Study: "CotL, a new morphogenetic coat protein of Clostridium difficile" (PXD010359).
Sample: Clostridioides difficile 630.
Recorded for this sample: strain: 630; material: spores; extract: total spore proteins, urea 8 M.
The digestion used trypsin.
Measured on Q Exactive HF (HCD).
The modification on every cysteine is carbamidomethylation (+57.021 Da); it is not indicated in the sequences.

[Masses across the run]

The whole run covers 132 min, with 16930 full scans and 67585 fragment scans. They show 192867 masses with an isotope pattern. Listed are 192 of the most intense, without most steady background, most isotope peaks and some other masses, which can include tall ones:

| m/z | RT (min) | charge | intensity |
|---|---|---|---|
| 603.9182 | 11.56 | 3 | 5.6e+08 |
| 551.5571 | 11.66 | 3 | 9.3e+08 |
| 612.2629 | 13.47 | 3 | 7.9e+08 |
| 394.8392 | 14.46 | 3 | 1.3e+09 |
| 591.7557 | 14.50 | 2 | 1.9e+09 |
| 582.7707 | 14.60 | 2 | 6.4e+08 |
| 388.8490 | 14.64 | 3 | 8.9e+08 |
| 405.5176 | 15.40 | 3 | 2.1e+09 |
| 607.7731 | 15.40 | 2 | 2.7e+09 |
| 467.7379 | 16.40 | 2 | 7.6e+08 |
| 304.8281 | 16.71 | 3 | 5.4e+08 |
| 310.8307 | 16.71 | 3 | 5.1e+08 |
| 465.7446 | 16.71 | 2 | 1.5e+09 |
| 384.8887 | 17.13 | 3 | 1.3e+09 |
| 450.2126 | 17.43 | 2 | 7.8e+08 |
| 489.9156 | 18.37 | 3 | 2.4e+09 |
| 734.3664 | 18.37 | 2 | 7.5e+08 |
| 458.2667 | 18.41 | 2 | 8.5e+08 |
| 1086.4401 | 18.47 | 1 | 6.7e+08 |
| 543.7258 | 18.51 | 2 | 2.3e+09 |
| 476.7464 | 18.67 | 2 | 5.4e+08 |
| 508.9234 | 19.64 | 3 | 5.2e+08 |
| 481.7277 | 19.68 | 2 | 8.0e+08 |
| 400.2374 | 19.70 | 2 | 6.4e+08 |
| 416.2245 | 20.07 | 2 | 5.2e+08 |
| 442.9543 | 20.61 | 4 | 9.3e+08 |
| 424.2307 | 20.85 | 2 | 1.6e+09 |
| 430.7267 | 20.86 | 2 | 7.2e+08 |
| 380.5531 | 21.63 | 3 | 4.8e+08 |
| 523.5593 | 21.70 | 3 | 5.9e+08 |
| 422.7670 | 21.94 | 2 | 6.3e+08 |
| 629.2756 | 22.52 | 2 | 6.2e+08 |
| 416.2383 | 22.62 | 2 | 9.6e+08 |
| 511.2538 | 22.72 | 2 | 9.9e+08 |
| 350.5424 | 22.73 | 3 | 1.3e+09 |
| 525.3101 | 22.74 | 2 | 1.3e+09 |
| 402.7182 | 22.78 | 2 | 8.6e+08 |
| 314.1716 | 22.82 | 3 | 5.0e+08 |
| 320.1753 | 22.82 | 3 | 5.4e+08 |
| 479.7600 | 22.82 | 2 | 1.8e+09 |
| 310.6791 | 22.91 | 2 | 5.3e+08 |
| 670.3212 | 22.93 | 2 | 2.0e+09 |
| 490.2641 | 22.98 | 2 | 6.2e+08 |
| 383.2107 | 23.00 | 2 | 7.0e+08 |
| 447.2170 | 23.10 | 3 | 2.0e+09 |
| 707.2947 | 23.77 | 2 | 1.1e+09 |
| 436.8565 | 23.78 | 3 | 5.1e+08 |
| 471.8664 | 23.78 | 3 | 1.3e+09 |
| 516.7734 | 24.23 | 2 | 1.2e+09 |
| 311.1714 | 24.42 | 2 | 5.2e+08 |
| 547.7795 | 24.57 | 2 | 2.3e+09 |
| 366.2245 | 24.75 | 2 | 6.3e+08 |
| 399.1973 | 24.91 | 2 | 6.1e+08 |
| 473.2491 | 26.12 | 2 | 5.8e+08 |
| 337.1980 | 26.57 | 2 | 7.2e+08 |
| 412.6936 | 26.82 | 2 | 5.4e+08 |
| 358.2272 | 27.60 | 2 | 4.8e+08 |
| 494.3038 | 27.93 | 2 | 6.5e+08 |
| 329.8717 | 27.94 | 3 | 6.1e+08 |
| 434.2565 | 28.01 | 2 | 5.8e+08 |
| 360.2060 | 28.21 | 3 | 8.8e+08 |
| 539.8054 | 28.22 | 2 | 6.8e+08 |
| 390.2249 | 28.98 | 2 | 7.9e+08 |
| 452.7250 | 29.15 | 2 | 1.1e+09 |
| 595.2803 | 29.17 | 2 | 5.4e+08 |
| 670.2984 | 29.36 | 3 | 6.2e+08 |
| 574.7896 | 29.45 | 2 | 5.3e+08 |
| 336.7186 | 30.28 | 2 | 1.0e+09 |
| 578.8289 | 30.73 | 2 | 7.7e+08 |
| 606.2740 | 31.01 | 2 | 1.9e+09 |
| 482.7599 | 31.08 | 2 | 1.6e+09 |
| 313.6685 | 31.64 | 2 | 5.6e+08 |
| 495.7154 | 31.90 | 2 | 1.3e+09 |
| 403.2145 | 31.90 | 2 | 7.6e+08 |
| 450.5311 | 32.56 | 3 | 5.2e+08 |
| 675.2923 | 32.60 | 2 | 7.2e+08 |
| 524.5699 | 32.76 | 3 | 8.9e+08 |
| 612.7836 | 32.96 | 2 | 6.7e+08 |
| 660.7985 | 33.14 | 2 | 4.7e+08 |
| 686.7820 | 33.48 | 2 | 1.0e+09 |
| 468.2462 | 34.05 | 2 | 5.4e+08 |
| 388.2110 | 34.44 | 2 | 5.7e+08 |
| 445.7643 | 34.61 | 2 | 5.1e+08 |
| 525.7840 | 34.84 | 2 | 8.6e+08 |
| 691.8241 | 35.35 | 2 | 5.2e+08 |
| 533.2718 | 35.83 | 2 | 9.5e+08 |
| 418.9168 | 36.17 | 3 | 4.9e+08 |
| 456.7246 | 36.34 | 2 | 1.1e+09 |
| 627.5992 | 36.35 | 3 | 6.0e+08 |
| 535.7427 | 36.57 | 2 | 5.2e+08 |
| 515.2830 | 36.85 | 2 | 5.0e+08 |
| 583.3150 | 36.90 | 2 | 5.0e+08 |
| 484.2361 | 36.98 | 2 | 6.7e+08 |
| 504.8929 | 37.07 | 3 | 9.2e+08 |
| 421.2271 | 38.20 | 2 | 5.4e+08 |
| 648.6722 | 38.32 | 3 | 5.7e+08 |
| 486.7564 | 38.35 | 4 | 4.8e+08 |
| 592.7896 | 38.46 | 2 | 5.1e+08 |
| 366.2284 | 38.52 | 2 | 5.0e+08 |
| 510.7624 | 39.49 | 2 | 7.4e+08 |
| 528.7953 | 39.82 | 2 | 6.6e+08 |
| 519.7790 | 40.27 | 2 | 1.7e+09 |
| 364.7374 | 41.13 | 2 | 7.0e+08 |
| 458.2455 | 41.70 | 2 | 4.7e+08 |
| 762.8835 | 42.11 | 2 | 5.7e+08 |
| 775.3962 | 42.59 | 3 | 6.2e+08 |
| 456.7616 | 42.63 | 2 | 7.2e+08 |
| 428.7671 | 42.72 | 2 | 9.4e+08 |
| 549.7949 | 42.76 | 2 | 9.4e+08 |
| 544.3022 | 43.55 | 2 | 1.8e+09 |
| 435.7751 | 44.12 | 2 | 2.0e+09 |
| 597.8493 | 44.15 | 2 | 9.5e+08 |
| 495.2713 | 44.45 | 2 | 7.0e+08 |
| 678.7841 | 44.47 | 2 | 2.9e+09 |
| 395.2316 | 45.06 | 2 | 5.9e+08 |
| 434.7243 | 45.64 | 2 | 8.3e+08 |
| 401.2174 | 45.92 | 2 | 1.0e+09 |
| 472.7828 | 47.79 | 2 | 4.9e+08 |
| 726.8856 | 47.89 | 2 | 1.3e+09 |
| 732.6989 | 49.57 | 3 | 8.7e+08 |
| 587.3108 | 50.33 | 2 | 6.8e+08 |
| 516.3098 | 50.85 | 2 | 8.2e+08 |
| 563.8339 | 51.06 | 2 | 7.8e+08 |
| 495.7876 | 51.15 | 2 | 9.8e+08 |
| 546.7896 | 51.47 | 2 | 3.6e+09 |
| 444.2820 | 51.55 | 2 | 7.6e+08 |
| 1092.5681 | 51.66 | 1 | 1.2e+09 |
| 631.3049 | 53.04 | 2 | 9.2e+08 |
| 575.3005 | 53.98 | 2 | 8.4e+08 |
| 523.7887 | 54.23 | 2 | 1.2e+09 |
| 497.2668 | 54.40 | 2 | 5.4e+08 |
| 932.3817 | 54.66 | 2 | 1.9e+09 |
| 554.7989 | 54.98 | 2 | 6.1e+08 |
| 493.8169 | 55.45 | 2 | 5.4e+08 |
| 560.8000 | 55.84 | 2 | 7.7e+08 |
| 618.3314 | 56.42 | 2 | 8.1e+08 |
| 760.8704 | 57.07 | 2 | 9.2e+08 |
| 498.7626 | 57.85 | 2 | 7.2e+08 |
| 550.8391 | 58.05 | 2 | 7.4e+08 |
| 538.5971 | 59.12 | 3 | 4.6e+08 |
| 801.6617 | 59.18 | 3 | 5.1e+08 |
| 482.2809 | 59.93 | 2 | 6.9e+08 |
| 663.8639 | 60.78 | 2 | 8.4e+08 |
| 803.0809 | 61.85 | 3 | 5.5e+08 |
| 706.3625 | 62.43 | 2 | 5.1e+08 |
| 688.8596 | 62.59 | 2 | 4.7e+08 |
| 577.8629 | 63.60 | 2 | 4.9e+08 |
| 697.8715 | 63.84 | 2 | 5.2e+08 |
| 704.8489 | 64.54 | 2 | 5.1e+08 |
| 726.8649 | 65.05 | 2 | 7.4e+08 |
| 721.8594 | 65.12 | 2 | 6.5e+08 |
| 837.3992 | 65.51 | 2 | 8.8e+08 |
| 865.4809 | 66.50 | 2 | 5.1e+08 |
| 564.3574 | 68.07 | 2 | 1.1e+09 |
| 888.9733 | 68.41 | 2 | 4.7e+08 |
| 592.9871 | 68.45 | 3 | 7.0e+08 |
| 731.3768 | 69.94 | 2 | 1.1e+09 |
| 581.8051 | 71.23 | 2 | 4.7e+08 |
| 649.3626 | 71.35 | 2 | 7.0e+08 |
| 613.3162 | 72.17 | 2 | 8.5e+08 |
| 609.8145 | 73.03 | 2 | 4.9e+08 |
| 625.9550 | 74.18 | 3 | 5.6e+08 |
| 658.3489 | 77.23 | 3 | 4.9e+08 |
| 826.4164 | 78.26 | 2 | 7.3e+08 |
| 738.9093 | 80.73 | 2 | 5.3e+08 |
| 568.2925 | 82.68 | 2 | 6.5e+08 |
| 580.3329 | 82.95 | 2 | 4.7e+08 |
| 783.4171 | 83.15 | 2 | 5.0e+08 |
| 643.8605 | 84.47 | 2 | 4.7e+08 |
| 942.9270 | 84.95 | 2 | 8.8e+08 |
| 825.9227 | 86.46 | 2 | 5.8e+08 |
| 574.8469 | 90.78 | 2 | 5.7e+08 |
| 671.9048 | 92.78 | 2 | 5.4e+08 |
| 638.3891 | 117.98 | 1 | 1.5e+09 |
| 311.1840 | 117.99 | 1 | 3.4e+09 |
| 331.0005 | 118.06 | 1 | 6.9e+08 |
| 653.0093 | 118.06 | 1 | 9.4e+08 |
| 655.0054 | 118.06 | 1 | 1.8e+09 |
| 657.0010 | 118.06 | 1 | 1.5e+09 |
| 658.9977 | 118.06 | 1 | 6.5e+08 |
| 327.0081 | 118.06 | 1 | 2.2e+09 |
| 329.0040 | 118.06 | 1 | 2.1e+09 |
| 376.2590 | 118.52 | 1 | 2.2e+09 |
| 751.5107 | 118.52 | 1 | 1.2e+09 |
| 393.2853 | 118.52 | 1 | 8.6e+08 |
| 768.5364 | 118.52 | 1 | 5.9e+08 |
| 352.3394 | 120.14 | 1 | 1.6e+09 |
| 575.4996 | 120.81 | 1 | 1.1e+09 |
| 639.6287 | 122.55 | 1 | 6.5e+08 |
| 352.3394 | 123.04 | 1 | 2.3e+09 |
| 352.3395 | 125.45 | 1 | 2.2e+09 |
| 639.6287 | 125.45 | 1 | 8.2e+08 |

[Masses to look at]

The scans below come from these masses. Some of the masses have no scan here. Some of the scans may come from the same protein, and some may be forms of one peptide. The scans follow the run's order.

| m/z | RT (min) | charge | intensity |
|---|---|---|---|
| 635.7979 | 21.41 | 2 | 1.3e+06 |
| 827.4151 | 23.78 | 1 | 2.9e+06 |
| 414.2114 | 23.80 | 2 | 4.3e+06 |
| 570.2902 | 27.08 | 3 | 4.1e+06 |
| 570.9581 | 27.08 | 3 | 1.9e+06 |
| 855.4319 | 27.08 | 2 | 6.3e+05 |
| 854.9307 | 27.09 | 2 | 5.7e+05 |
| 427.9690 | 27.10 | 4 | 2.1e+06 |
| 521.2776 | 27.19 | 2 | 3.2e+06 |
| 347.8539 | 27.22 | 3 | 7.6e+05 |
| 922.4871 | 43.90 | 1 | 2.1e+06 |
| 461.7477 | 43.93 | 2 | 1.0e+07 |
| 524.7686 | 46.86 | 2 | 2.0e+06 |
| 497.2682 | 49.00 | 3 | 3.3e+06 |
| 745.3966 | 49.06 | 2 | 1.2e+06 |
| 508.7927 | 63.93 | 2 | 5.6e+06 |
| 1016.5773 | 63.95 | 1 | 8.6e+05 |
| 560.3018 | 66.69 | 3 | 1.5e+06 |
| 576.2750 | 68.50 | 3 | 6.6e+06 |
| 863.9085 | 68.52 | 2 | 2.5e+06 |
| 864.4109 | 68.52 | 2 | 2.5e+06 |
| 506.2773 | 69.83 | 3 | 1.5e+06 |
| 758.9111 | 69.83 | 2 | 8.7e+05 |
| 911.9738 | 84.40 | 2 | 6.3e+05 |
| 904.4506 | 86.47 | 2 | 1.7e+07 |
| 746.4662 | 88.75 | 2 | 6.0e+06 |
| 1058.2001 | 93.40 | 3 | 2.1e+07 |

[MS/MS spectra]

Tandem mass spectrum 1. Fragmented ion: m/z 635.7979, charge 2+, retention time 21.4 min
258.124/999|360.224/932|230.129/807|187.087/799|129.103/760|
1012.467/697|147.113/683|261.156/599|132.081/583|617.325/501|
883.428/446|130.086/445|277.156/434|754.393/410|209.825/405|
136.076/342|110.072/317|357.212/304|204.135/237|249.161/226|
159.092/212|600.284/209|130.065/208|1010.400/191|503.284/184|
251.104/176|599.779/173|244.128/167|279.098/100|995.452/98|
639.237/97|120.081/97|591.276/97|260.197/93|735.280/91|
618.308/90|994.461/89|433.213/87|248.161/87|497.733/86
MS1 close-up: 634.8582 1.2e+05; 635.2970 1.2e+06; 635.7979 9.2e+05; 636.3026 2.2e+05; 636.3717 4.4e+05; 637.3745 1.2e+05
Identified fragments: 147.11 y1 | 260.20 y2 | 503.28 y4 | 617.33 y5 | 883.43 y7 | 1012.47 y8 | 599.78 y9++ | 258.12 b2 | 1010.40 b8 | 129.10 y1-H2O | 130.09 y1-NH3 | 357.21 y3-NH3 | 433.21 y7-H2O++ | 994.46 y8-H2O | 995.45 y8-NH3 | 497.73 y8-H2O++ | 230.13 a2 | 110.07 imm H | 159.09 imm W | 600.28 y9++ iso1
Candidate: AWEEHNENLK as its M+1 isotope
Match confidence: 0.99

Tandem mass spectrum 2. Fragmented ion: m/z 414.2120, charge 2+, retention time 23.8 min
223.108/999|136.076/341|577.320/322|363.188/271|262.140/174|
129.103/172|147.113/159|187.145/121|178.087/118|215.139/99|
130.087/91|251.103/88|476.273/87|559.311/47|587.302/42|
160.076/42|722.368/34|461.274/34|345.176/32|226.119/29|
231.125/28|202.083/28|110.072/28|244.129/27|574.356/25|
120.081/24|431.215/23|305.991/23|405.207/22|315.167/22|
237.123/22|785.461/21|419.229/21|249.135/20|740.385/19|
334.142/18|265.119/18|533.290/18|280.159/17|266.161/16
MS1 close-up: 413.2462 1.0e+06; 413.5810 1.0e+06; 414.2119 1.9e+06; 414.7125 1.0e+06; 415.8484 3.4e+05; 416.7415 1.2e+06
Identified fragments: 147.11 y1 | 262.14 y2 | 363.19 y3 | 476.27 y4 | 577.32 y5 | 740.39 y6 | 251.10 b2 | 129.10 y1-H2O | 130.09 y1-NH3 | 244.13 y2-H2O | 345.18 y3-H2O | 559.31 y5-H2O | 280.16 y5-H2O++ | 722.37 y6-H2O | 334.14 b3-H2O | 223.11 a2 | 405.21 prec-H2O++ | 187.15 int(TL-CO) | 215.14 int(TL) | 237.12 int(YT-CO) | 265.12 int(YT) | 431.22 int(TLTD) | 136.08 imm Y
Candidate: SYTLTDK
Match confidence: 0.99

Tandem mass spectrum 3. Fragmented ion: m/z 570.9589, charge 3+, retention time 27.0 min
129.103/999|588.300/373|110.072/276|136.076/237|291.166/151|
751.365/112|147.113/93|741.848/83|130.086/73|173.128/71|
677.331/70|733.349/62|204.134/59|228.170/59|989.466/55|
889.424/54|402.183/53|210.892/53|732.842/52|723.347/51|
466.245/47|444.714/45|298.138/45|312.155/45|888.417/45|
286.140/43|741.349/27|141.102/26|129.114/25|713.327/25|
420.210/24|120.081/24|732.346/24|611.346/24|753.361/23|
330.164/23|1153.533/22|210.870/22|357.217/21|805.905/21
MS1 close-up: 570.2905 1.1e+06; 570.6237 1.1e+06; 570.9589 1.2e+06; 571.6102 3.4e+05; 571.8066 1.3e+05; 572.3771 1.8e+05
Identified fragments: 147.11 y1 | 204.13 y2 | 291.17 y3 | 420.21 y4 | 588.30 y6 | 751.37 y7 | 888.42 y8 | 444.71 y8++ | 989.47 y9 | 741.35 y13++ | 228.17 b2 | 357.22 b3 | 753.36 b13++ | 129.10 y1-H2O | 130.09 y1-NH3 | 286.14 y6-NH3++ | 733.35 y7-H2O | 732.35 y13-H2O++ | 732.84 y13-NH3++ | 298.14 int(PAE) | 312.16 int(ESL-H2O) | 330.16 int(ESL) | 110.07 imm H | 136.08 imm Y | 741.85 y13++ iso1 | 889.42 y8 iso1
Candidate: VKESLYTHYPAESGK as its M+2 isotope
Match confidence: 0.99

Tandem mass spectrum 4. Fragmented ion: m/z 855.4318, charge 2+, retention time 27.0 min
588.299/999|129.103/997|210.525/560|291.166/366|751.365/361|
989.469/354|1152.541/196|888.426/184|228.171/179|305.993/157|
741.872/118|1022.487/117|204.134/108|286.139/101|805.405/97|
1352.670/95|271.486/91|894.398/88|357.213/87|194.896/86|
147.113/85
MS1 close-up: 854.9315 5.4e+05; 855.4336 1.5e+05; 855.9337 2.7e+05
Identified fragments: 147.11 y1 | 204.13 y2 | 291.17 y3 | 588.30 y6 | 751.37 y7 | 888.43 y8 | 989.47 y9 | 1152.54 y10 | 1352.67 y12 | 805.41 y14++ | 228.17 b2 | 357.21 b3 | 129.10 y1-H2O
Candidate: VKESLYTHYPAESGK as its M+1 isotope
Match confidence: 0.99

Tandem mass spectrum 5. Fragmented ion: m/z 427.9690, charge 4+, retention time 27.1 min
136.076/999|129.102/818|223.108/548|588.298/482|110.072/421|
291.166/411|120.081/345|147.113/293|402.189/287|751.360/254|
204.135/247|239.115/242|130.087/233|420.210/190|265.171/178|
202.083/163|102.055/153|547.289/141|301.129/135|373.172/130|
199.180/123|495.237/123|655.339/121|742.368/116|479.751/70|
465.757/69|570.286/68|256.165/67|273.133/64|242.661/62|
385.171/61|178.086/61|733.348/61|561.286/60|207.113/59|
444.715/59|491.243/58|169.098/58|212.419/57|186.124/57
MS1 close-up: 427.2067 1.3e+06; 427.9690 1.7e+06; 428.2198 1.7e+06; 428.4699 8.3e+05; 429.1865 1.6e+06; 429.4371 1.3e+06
Identified fragments: 147.11 y1 | 204.14 y2 | 291.17 y3 | 420.21 y4 | 491.24 y5 | 588.30 y6 | 751.36 y7 | 444.72 y8++ | 495.24 y9++ | 479.75 b8++ | 561.29 b9++ | 129.10 y1-H2O | 130.09 y1-NH3 | 186.12 y2-H2O | 570.29 y6-H2O | 733.35 y7-H2O | 169.10 int(PA) | 239.12 int(TH) | 273.13 int(HY-CO) | 301.13 int(HY) | 385.17 int(PAES) | 102.06 imm E | 110.07 imm H | 136.08 imm Y
Candidate: VKESLYTHYPAESGK
Match confidence: 0.99

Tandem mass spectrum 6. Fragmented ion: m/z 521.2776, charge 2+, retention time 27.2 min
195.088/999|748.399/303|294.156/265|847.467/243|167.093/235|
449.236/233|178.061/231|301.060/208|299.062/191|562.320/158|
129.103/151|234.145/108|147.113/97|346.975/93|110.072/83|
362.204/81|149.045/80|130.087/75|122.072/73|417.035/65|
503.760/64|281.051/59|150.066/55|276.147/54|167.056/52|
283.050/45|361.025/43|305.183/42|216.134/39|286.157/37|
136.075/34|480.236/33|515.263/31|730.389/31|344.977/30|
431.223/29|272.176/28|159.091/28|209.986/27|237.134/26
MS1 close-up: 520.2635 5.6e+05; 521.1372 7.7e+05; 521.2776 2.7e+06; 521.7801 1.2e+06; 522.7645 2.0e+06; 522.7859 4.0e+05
Identified fragments: 147.11 y1 | 234.15 y2 | 305.18 y3 | 362.20 y4 | 449.24 y5 | 562.32 y6 | 748.40 y7 | 847.47 y8 | 195.09 b2 | 294.16 b3 | 480.24 b4 | 129.10 y1-H2O | 130.09 y1-NH3 | 216.13 y2-H2O | 431.22 y5-H2O | 730.39 y7-H2O | 276.15 b3-H2O | 167.09 a2 | 237.13 int(HV) | 286.16 int(VW) | 110.07 imm H | 159.09 imm W
Candidate: GHVWLSGASK
Match confidence: 0.99

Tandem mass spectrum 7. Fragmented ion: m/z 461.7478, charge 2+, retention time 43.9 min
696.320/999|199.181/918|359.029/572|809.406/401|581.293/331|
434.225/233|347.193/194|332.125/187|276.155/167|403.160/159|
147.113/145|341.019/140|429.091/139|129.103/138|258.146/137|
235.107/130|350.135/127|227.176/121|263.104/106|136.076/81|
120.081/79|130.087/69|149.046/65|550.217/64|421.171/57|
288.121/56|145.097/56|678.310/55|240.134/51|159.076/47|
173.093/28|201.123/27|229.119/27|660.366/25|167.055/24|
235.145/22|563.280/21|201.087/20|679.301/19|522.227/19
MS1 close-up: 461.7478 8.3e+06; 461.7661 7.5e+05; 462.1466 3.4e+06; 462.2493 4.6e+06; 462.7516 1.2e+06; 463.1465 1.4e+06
Identified fragments: 147.11 y1 | 276.16 y2 | 347.19 y3 | 434.23 y4 | 581.29 y5 | 696.32 y6 | 809.41 y7 | 227.18 b2 | 129.10 y1-H2O | 130.09 y1-NH3 | 258.15 y2-H2O | 563.28 y5-H2O | 678.31 y6-H2O | 679.30 y6-NH3 | 199.18 a2 | 159.08 int(SA) | 173.09 int(AE-CO) | 201.09 int(AE) | 201.12 int(ID-CO) | 229.12 int(ID) | 235.11 int(FS) | 263.10 int(DF) | 288.12 int(SAE) | 332.13 int(DFS-H2O) | 350.14 int(DFS) | 421.17 int(DFSA) | 120.08 imm F
Candidate: IIDFSAEK
Match confidence: 0.99

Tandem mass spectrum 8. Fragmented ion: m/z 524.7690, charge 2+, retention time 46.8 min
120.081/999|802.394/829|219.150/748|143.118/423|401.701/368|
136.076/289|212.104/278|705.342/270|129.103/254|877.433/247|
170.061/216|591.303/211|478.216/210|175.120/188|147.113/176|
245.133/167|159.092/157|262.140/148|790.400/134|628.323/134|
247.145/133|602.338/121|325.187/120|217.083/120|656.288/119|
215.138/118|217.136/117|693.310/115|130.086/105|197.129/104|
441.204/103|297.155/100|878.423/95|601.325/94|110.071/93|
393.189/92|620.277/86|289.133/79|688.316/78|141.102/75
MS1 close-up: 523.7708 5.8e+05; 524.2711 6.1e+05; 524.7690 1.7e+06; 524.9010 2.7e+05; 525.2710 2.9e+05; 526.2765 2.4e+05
Identified fragments: 147.11 y1 | 262.14 y2 | 478.22 y4 | 591.30 y5 | 705.34 y6 | 802.39 y7 | 401.70 y7++ | 247.15 b2 | 129.10 y1-H2O | 130.09 y1-NH3 | 688.32 y6-NH3 | 393.19 y7-NH3++ | 219.15 a2 | 212.10 int(PN) | 217.08 int(SE) | 325.19 int(PNL) | 656.29 int(PNLSED) | 120.08 imm F
Candidate: VFPNLSEDK
Match confidence: 0.99

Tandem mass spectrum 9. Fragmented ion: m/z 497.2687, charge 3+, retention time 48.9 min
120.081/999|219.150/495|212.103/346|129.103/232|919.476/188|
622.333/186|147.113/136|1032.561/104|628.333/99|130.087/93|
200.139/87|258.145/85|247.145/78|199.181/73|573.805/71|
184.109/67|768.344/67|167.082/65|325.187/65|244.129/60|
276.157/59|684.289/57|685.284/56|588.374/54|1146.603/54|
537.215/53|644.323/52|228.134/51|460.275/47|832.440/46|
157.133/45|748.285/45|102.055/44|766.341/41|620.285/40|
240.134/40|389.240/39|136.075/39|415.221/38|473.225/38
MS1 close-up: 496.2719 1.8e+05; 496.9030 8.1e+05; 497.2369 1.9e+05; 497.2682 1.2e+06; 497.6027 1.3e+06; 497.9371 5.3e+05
Relative to scan 8, this peptide measures about 441.26 Da heavier. Recurring here: that scan's b2 and y1. Moved by the same mass, divided by the ion's charge: that scan's y4 to 919.48 (y8 here), y5 to 1032.56 (y9 here), y6 to 1146.60 (y10 here), y7++ to 622.33 (y11++ here).
Identified fragments: 147.11 y1 | 276.16 y2 | 389.24 y3 | 460.28 y4 | 588.37 y5 | 832.44 y7 | 919.48 y8 | 1032.56 y9 | 1146.60 y10 | 573.81 y10++ | 622.33 y11++ | 415.22 y11+++ | 247.15 b2 | 129.10 y1-H2O | 130.09 y1-NH3 | 258.15 y2-H2O | 219.15 a2 | 184.11 int(PN-CO) | 200.14 int(KA) | 212.10 int(PN) | 228.13 int(NL) | 244.13 int(DK) | 325.19 int(PNL) | 102.06 imm E | 120.08 imm F
Candidate: VFPNLSEDKAIEK
Match confidence: 0.99

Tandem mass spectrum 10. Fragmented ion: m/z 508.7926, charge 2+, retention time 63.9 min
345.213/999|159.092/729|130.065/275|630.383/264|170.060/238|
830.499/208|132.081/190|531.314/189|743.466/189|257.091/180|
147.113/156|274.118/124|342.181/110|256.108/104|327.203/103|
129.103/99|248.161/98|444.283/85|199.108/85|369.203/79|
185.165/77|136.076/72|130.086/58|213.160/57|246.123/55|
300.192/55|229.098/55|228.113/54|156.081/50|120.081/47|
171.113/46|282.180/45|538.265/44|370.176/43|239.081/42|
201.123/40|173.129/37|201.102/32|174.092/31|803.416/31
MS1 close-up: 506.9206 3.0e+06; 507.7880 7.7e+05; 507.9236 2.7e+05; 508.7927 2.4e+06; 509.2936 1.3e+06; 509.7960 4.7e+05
Identified fragments: 147.11 y1 | 248.16 y2 | 345.21 y3 | 444.28 y4 | 531.31 y5 | 630.38 y6 | 743.47 y7 | 830.50 y8 | 274.12 b2 | 129.10 y1-H2O | 130.09 y1-NH3 | 327.20 y3-H2O | 256.11 b2-H2O | 246.12 a2 | 171.11 int(PT-CO) | 173.13 int(SI-CO) | 185.17 int(IV-CO) | 199.11 int(PT) | 201.12 int(SI) | 213.16 int(IV) | 282.18 int(SIV-H2O) | 300.19 int(SIV) | 159.09 imm W
Candidate: WSIVSVPTK
Match confidence: 0.99

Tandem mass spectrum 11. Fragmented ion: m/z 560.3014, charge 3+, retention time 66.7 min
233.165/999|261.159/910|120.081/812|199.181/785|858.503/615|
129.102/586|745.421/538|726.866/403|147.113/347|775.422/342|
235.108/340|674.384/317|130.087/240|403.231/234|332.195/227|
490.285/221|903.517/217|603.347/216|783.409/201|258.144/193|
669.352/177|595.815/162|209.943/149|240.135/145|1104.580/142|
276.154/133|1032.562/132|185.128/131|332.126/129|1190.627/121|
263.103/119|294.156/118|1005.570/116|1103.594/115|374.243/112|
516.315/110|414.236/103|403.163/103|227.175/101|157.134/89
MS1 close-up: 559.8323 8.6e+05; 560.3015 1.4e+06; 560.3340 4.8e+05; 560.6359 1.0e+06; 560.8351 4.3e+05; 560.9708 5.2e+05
Compared with scan 7, the neutral mass is about 756.40 Da heavier. Shared peaks include that scan's b2, y1 and y2. Moved by the same mass: scan 7's y3 to 1103.59 (y10 here), y4 to 1190.63 (y11 here).
Identified fragments: 147.11 y1 | 276.15 y2 | 490.29 y4 | 775.42 y7 | 903.52 y8 | 1032.56 y9 | 1103.59 y10 | 1190.63 y11 | 595.82 y11++ | 669.35 y12++ | 726.87 y13++ | 783.41 y14++ | 227.18 b2 | 129.10 y1-H2O | 130.09 y1-NH3 | 258.14 y2-H2O | 294.16 y5-H2O++ | 199.18 a2 | 235.11 int(FS) | 263.10 int(DF) | 414.24 int(KGLD) | 120.08 imm F
Candidate: IIDFSAEKGLDTLEK
Match confidence: 0.99
Probably mixed in: IFLAASLAANK, charge 2, m/z 559.83; its peaks: 261.16 b2 | 332.20 y3 | 374.24 b3 | 403.23 y4 | 516.32 y5 | 603.35 b6 | 674.38 y7 | 745.42 y8 | 858.50 y9 | 1005.57 y10

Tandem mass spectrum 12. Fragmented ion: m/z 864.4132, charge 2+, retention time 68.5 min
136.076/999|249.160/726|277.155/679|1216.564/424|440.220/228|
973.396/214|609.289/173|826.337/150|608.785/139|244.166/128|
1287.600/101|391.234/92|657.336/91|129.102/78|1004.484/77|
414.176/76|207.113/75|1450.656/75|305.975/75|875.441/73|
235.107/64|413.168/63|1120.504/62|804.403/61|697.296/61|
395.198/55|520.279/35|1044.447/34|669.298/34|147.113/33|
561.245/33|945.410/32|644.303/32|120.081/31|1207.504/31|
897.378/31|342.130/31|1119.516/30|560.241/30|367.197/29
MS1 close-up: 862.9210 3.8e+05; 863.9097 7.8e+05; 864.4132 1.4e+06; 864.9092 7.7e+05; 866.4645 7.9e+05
Identified fragments: 147.11 y1 | 244.17 y2 | 391.23 y3 | 520.28 y4 | 657.34 y5 | 804.40 y6 | 875.44 y7 | 1004.48 y8 | 1119.52 y9 | 1216.56 y10 | 608.79 y10++ | 1287.60 y11 | 644.30 y11++ | 1450.66 y12 | 277.16 b2 | 440.22 b3 | 129.10 y1-H2O | 249.16 a2 | 207.11 int(YA-CO) | 235.11 int(YA) | 342.13 int(PDE) | 413.17 int(APDE) | 414.18 int(FHE) | 561.25 int(FHEF) | 697.30 int(PDEAFH) | 120.08 imm F | 136.08 imm Y | 609.29 y10++ iso1
Candidate: YLYAPDEAFHEFPK as its M+1 isotope
Match confidence: 0.99

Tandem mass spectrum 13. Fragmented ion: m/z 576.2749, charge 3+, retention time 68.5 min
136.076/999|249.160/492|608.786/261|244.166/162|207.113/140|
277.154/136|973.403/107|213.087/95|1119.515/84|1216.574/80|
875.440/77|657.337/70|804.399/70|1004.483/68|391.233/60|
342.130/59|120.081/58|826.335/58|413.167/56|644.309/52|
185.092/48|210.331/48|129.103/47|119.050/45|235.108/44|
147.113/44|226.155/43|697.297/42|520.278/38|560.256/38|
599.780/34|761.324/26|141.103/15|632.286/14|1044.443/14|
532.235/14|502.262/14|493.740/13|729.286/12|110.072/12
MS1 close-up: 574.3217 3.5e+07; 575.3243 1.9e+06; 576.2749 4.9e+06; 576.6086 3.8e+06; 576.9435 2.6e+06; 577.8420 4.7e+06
Identified fragments: 147.11 y1 | 244.17 y2 | 391.23 y3 | 520.28 y4 | 657.34 y5 | 804.40 y6 | 875.44 y7 | 1004.48 y8 | 1119.52 y9 | 560.26 y9++ | 1216.57 y10 | 608.79 y10++ | 644.31 y11++ | 277.15 b2 | 129.10 y1-H2O | 226.16 y2-H2O | 502.26 y4-H2O | 493.74 y8-H2O++ | 599.78 y10-H2O++ | 249.16 a2 | 185.09 int(PD-CO) | 207.11 int(YA-CO) | 213.09 int(PD) | 235.11 int(YA) | 342.13 int(PDE) | 413.17 int(APDE) | 697.30 int(PDEAFH) | 110.07 imm H | 120.08 imm F | 136.08 imm Y
Candidate: YLYAPDEAFHEFPK
Match confidence: 0.99

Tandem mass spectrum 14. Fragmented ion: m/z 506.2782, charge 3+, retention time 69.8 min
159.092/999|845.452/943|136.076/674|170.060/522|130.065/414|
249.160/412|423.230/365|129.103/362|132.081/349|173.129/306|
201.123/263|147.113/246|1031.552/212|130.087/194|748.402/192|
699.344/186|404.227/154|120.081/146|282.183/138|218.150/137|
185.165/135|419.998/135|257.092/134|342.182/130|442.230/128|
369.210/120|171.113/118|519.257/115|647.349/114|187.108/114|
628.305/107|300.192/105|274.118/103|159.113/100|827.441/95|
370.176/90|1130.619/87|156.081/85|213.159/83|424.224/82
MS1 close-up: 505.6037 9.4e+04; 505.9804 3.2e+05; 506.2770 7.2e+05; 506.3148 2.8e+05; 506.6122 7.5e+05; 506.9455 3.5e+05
Relative to scan 10, this peptide measures about 500.24 Da heavier. Recurring here: scan 10's b2 and y1. Shifted by that mass: scan 10's y2 to 748.40 (y6 here), y3 to 845.45 (y7 here), y5 to 1031.55 (y9 here), y6 to 1130.62 (y10 here).
Identified fragments: 147.11 y1 | 218.15 y2 | 404.23 y3 | 519.26 y4 | 647.35 y5 | 748.40 y6 | 845.45 y7 | 423.23 y7++ | 1031.55 y9 | 1130.62 y10 | 274.12 b2 | 129.10 y1-H2O | 130.09 y1-NH3 | 201.12 y2-NH3 | 827.44 y7-H2O | 159.11 int(VS-CO) | 185.17 int(IV-CO) | 187.11 int(VS) | 213.16 int(IV) | 282.18 int(SIV-H2O) | 300.19 int(SIV) | 442.23 int(PTKD) | 628.31 int(PTKDW) | 699.34 int(PTKDWA) | 159.09 imm W
Candidate: WSIVSVPTKDWAK
Match confidence: 0.99

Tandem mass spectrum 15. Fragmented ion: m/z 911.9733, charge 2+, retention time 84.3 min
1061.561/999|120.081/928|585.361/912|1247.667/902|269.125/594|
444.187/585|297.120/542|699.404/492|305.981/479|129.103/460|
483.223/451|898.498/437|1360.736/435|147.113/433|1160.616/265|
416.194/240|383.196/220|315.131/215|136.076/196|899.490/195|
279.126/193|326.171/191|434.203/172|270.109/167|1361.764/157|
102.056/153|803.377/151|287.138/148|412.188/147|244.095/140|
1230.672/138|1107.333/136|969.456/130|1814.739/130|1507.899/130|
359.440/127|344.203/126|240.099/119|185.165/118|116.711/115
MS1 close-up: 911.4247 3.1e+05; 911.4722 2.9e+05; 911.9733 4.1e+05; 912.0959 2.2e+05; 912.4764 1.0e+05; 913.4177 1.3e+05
Identified fragments: 147.11 y1 | 585.36 y5 | 699.40 y6 | 898.50 y8 | 1061.56 y9 | 1160.62 y10 | 1247.67 y11 | 1360.74 y12 | 244.10 b3 | 315.13 b4 | 129.10 y1-H2O | 297.12 b4-H2O | 444.19 b5-H2O | 102.06 a1 | 326.17 int(PDL) | 120.08 imm F | 136.08 imm Y
Candidate: EGGAFLSVYAQNPDLLK as its M+1 isotope
Match confidence: 0.99

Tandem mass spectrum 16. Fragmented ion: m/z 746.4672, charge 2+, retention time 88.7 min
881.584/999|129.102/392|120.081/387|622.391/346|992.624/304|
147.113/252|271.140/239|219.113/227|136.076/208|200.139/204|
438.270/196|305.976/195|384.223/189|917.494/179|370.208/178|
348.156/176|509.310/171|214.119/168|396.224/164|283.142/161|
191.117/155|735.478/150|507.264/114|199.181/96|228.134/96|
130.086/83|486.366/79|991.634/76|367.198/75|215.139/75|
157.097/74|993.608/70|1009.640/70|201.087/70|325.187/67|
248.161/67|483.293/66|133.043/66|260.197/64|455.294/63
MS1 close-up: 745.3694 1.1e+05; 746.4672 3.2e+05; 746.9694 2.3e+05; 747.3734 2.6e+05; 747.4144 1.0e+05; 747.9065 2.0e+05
Identified fragments: 147.11 y1 | 260.20 y2 | 486.37 y4 | 881.58 y8 | 1009.64 y9 | 157.10 b2 | 370.21 b4 | 483.29 b5 | 130.09 y1-NH3 | 129.10 a2 | 271.14 int(GVN) | 283.14 int(QPG) | 384.22 int(GVNI) | 396.22 int(IQPG) | 509.31 int(PGQIL) | 622.39 int(PGQILL)
Candidate: VGVNIQPGQILLIK
Match confidence: 0.99

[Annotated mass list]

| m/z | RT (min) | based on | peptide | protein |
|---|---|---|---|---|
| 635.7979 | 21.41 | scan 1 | AWEEHNENLK as its M+1 isotope | Aminopeptidase (Q181J7) |
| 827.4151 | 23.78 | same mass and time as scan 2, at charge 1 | SYTLTDK | Aminopeptidase (Q181J7) |
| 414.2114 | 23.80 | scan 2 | SYTLTDK | Aminopeptidase (Q181J7) |
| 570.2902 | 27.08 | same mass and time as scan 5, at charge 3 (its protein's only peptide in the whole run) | VKESLYTHYPAESGK | Phage lipoprotein (Q183Z1) (rests on one peptide) |
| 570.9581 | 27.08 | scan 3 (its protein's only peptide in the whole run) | VKESLYTHYPAESGK as its M+2 isotope | Phage lipoprotein (Q183Z1) (rests on one peptide) |
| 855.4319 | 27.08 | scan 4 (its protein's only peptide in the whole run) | VKESLYTHYPAESGK as its M+1 isotope | Phage lipoprotein (Q183Z1) (rests on one peptide) |
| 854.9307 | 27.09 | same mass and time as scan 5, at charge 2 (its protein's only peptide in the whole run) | VKESLYTHYPAESGK | Phage lipoprotein (Q183Z1) (rests on one peptide) |
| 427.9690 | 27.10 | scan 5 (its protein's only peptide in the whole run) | VKESLYTHYPAESGK | Phage lipoprotein (Q183Z1) (rests on one peptide) |
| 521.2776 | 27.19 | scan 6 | GHVWLSGASK | Aminopeptidase (Q181J7) |
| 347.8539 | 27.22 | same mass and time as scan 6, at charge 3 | GHVWLSGASK | Aminopeptidase (Q181J7) |
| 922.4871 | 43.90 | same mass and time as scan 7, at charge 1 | IIDFSAEK | Aminopeptidase (Q181J7) |
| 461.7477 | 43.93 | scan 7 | IIDFSAEK | Aminopeptidase (Q181J7) |
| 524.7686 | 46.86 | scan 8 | VFPNLSEDK | Aminopeptidase (Q181J7) |
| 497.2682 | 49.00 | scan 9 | VFPNLSEDKAIEK | Aminopeptidase (Q181J7) |
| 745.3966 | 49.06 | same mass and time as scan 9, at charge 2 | VFPNLSEDKAIEK | Aminopeptidase (Q181J7) |
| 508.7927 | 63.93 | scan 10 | WSIVSVPTK | Aminopeptidase (Q181J7) |
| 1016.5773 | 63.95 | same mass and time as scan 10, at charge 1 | WSIVSVPTK | Aminopeptidase (Q181J7) |
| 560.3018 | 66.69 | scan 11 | IIDFSAEKGLDTLEK | Aminopeptidase (Q181J7) |
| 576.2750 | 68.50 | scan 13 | YLYAPDEAFHEFPK | Aminopeptidase (Q181J7) |
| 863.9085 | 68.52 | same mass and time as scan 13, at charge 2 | YLYAPDEAFHEFPK | Aminopeptidase (Q181J7) |
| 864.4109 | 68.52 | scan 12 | YLYAPDEAFHEFPK as its M+1 isotope | Aminopeptidase (Q181J7) |
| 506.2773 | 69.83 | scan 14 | WSIVSVPTKDWAK | Aminopeptidase (Q181J7) |
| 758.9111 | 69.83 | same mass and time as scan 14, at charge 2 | WSIVSVPTKDWAK | Aminopeptidase (Q181J7) |
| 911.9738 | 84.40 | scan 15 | EGGAFLSVYAQNPDLLK as its M+1 isotope | Aminopeptidase (Q181J7) |
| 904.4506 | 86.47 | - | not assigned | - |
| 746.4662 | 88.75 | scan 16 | VGVNIQPGQILLIK | Aminopeptidase (Q181J7) |
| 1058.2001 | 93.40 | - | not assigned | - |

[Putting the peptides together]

- Scans 1, 2, 6, 7, 8, 9, 10, 11, 12, 13, 14, 15 and 16: 12 peptides of Aminopeptidase (CD630_35950, Q181J7). These scans cover residues 17-30, 68-81, 93-109, 132-138, 141-153, 155-167, 186-195, 225-234 and 288-302 of its 409 residues.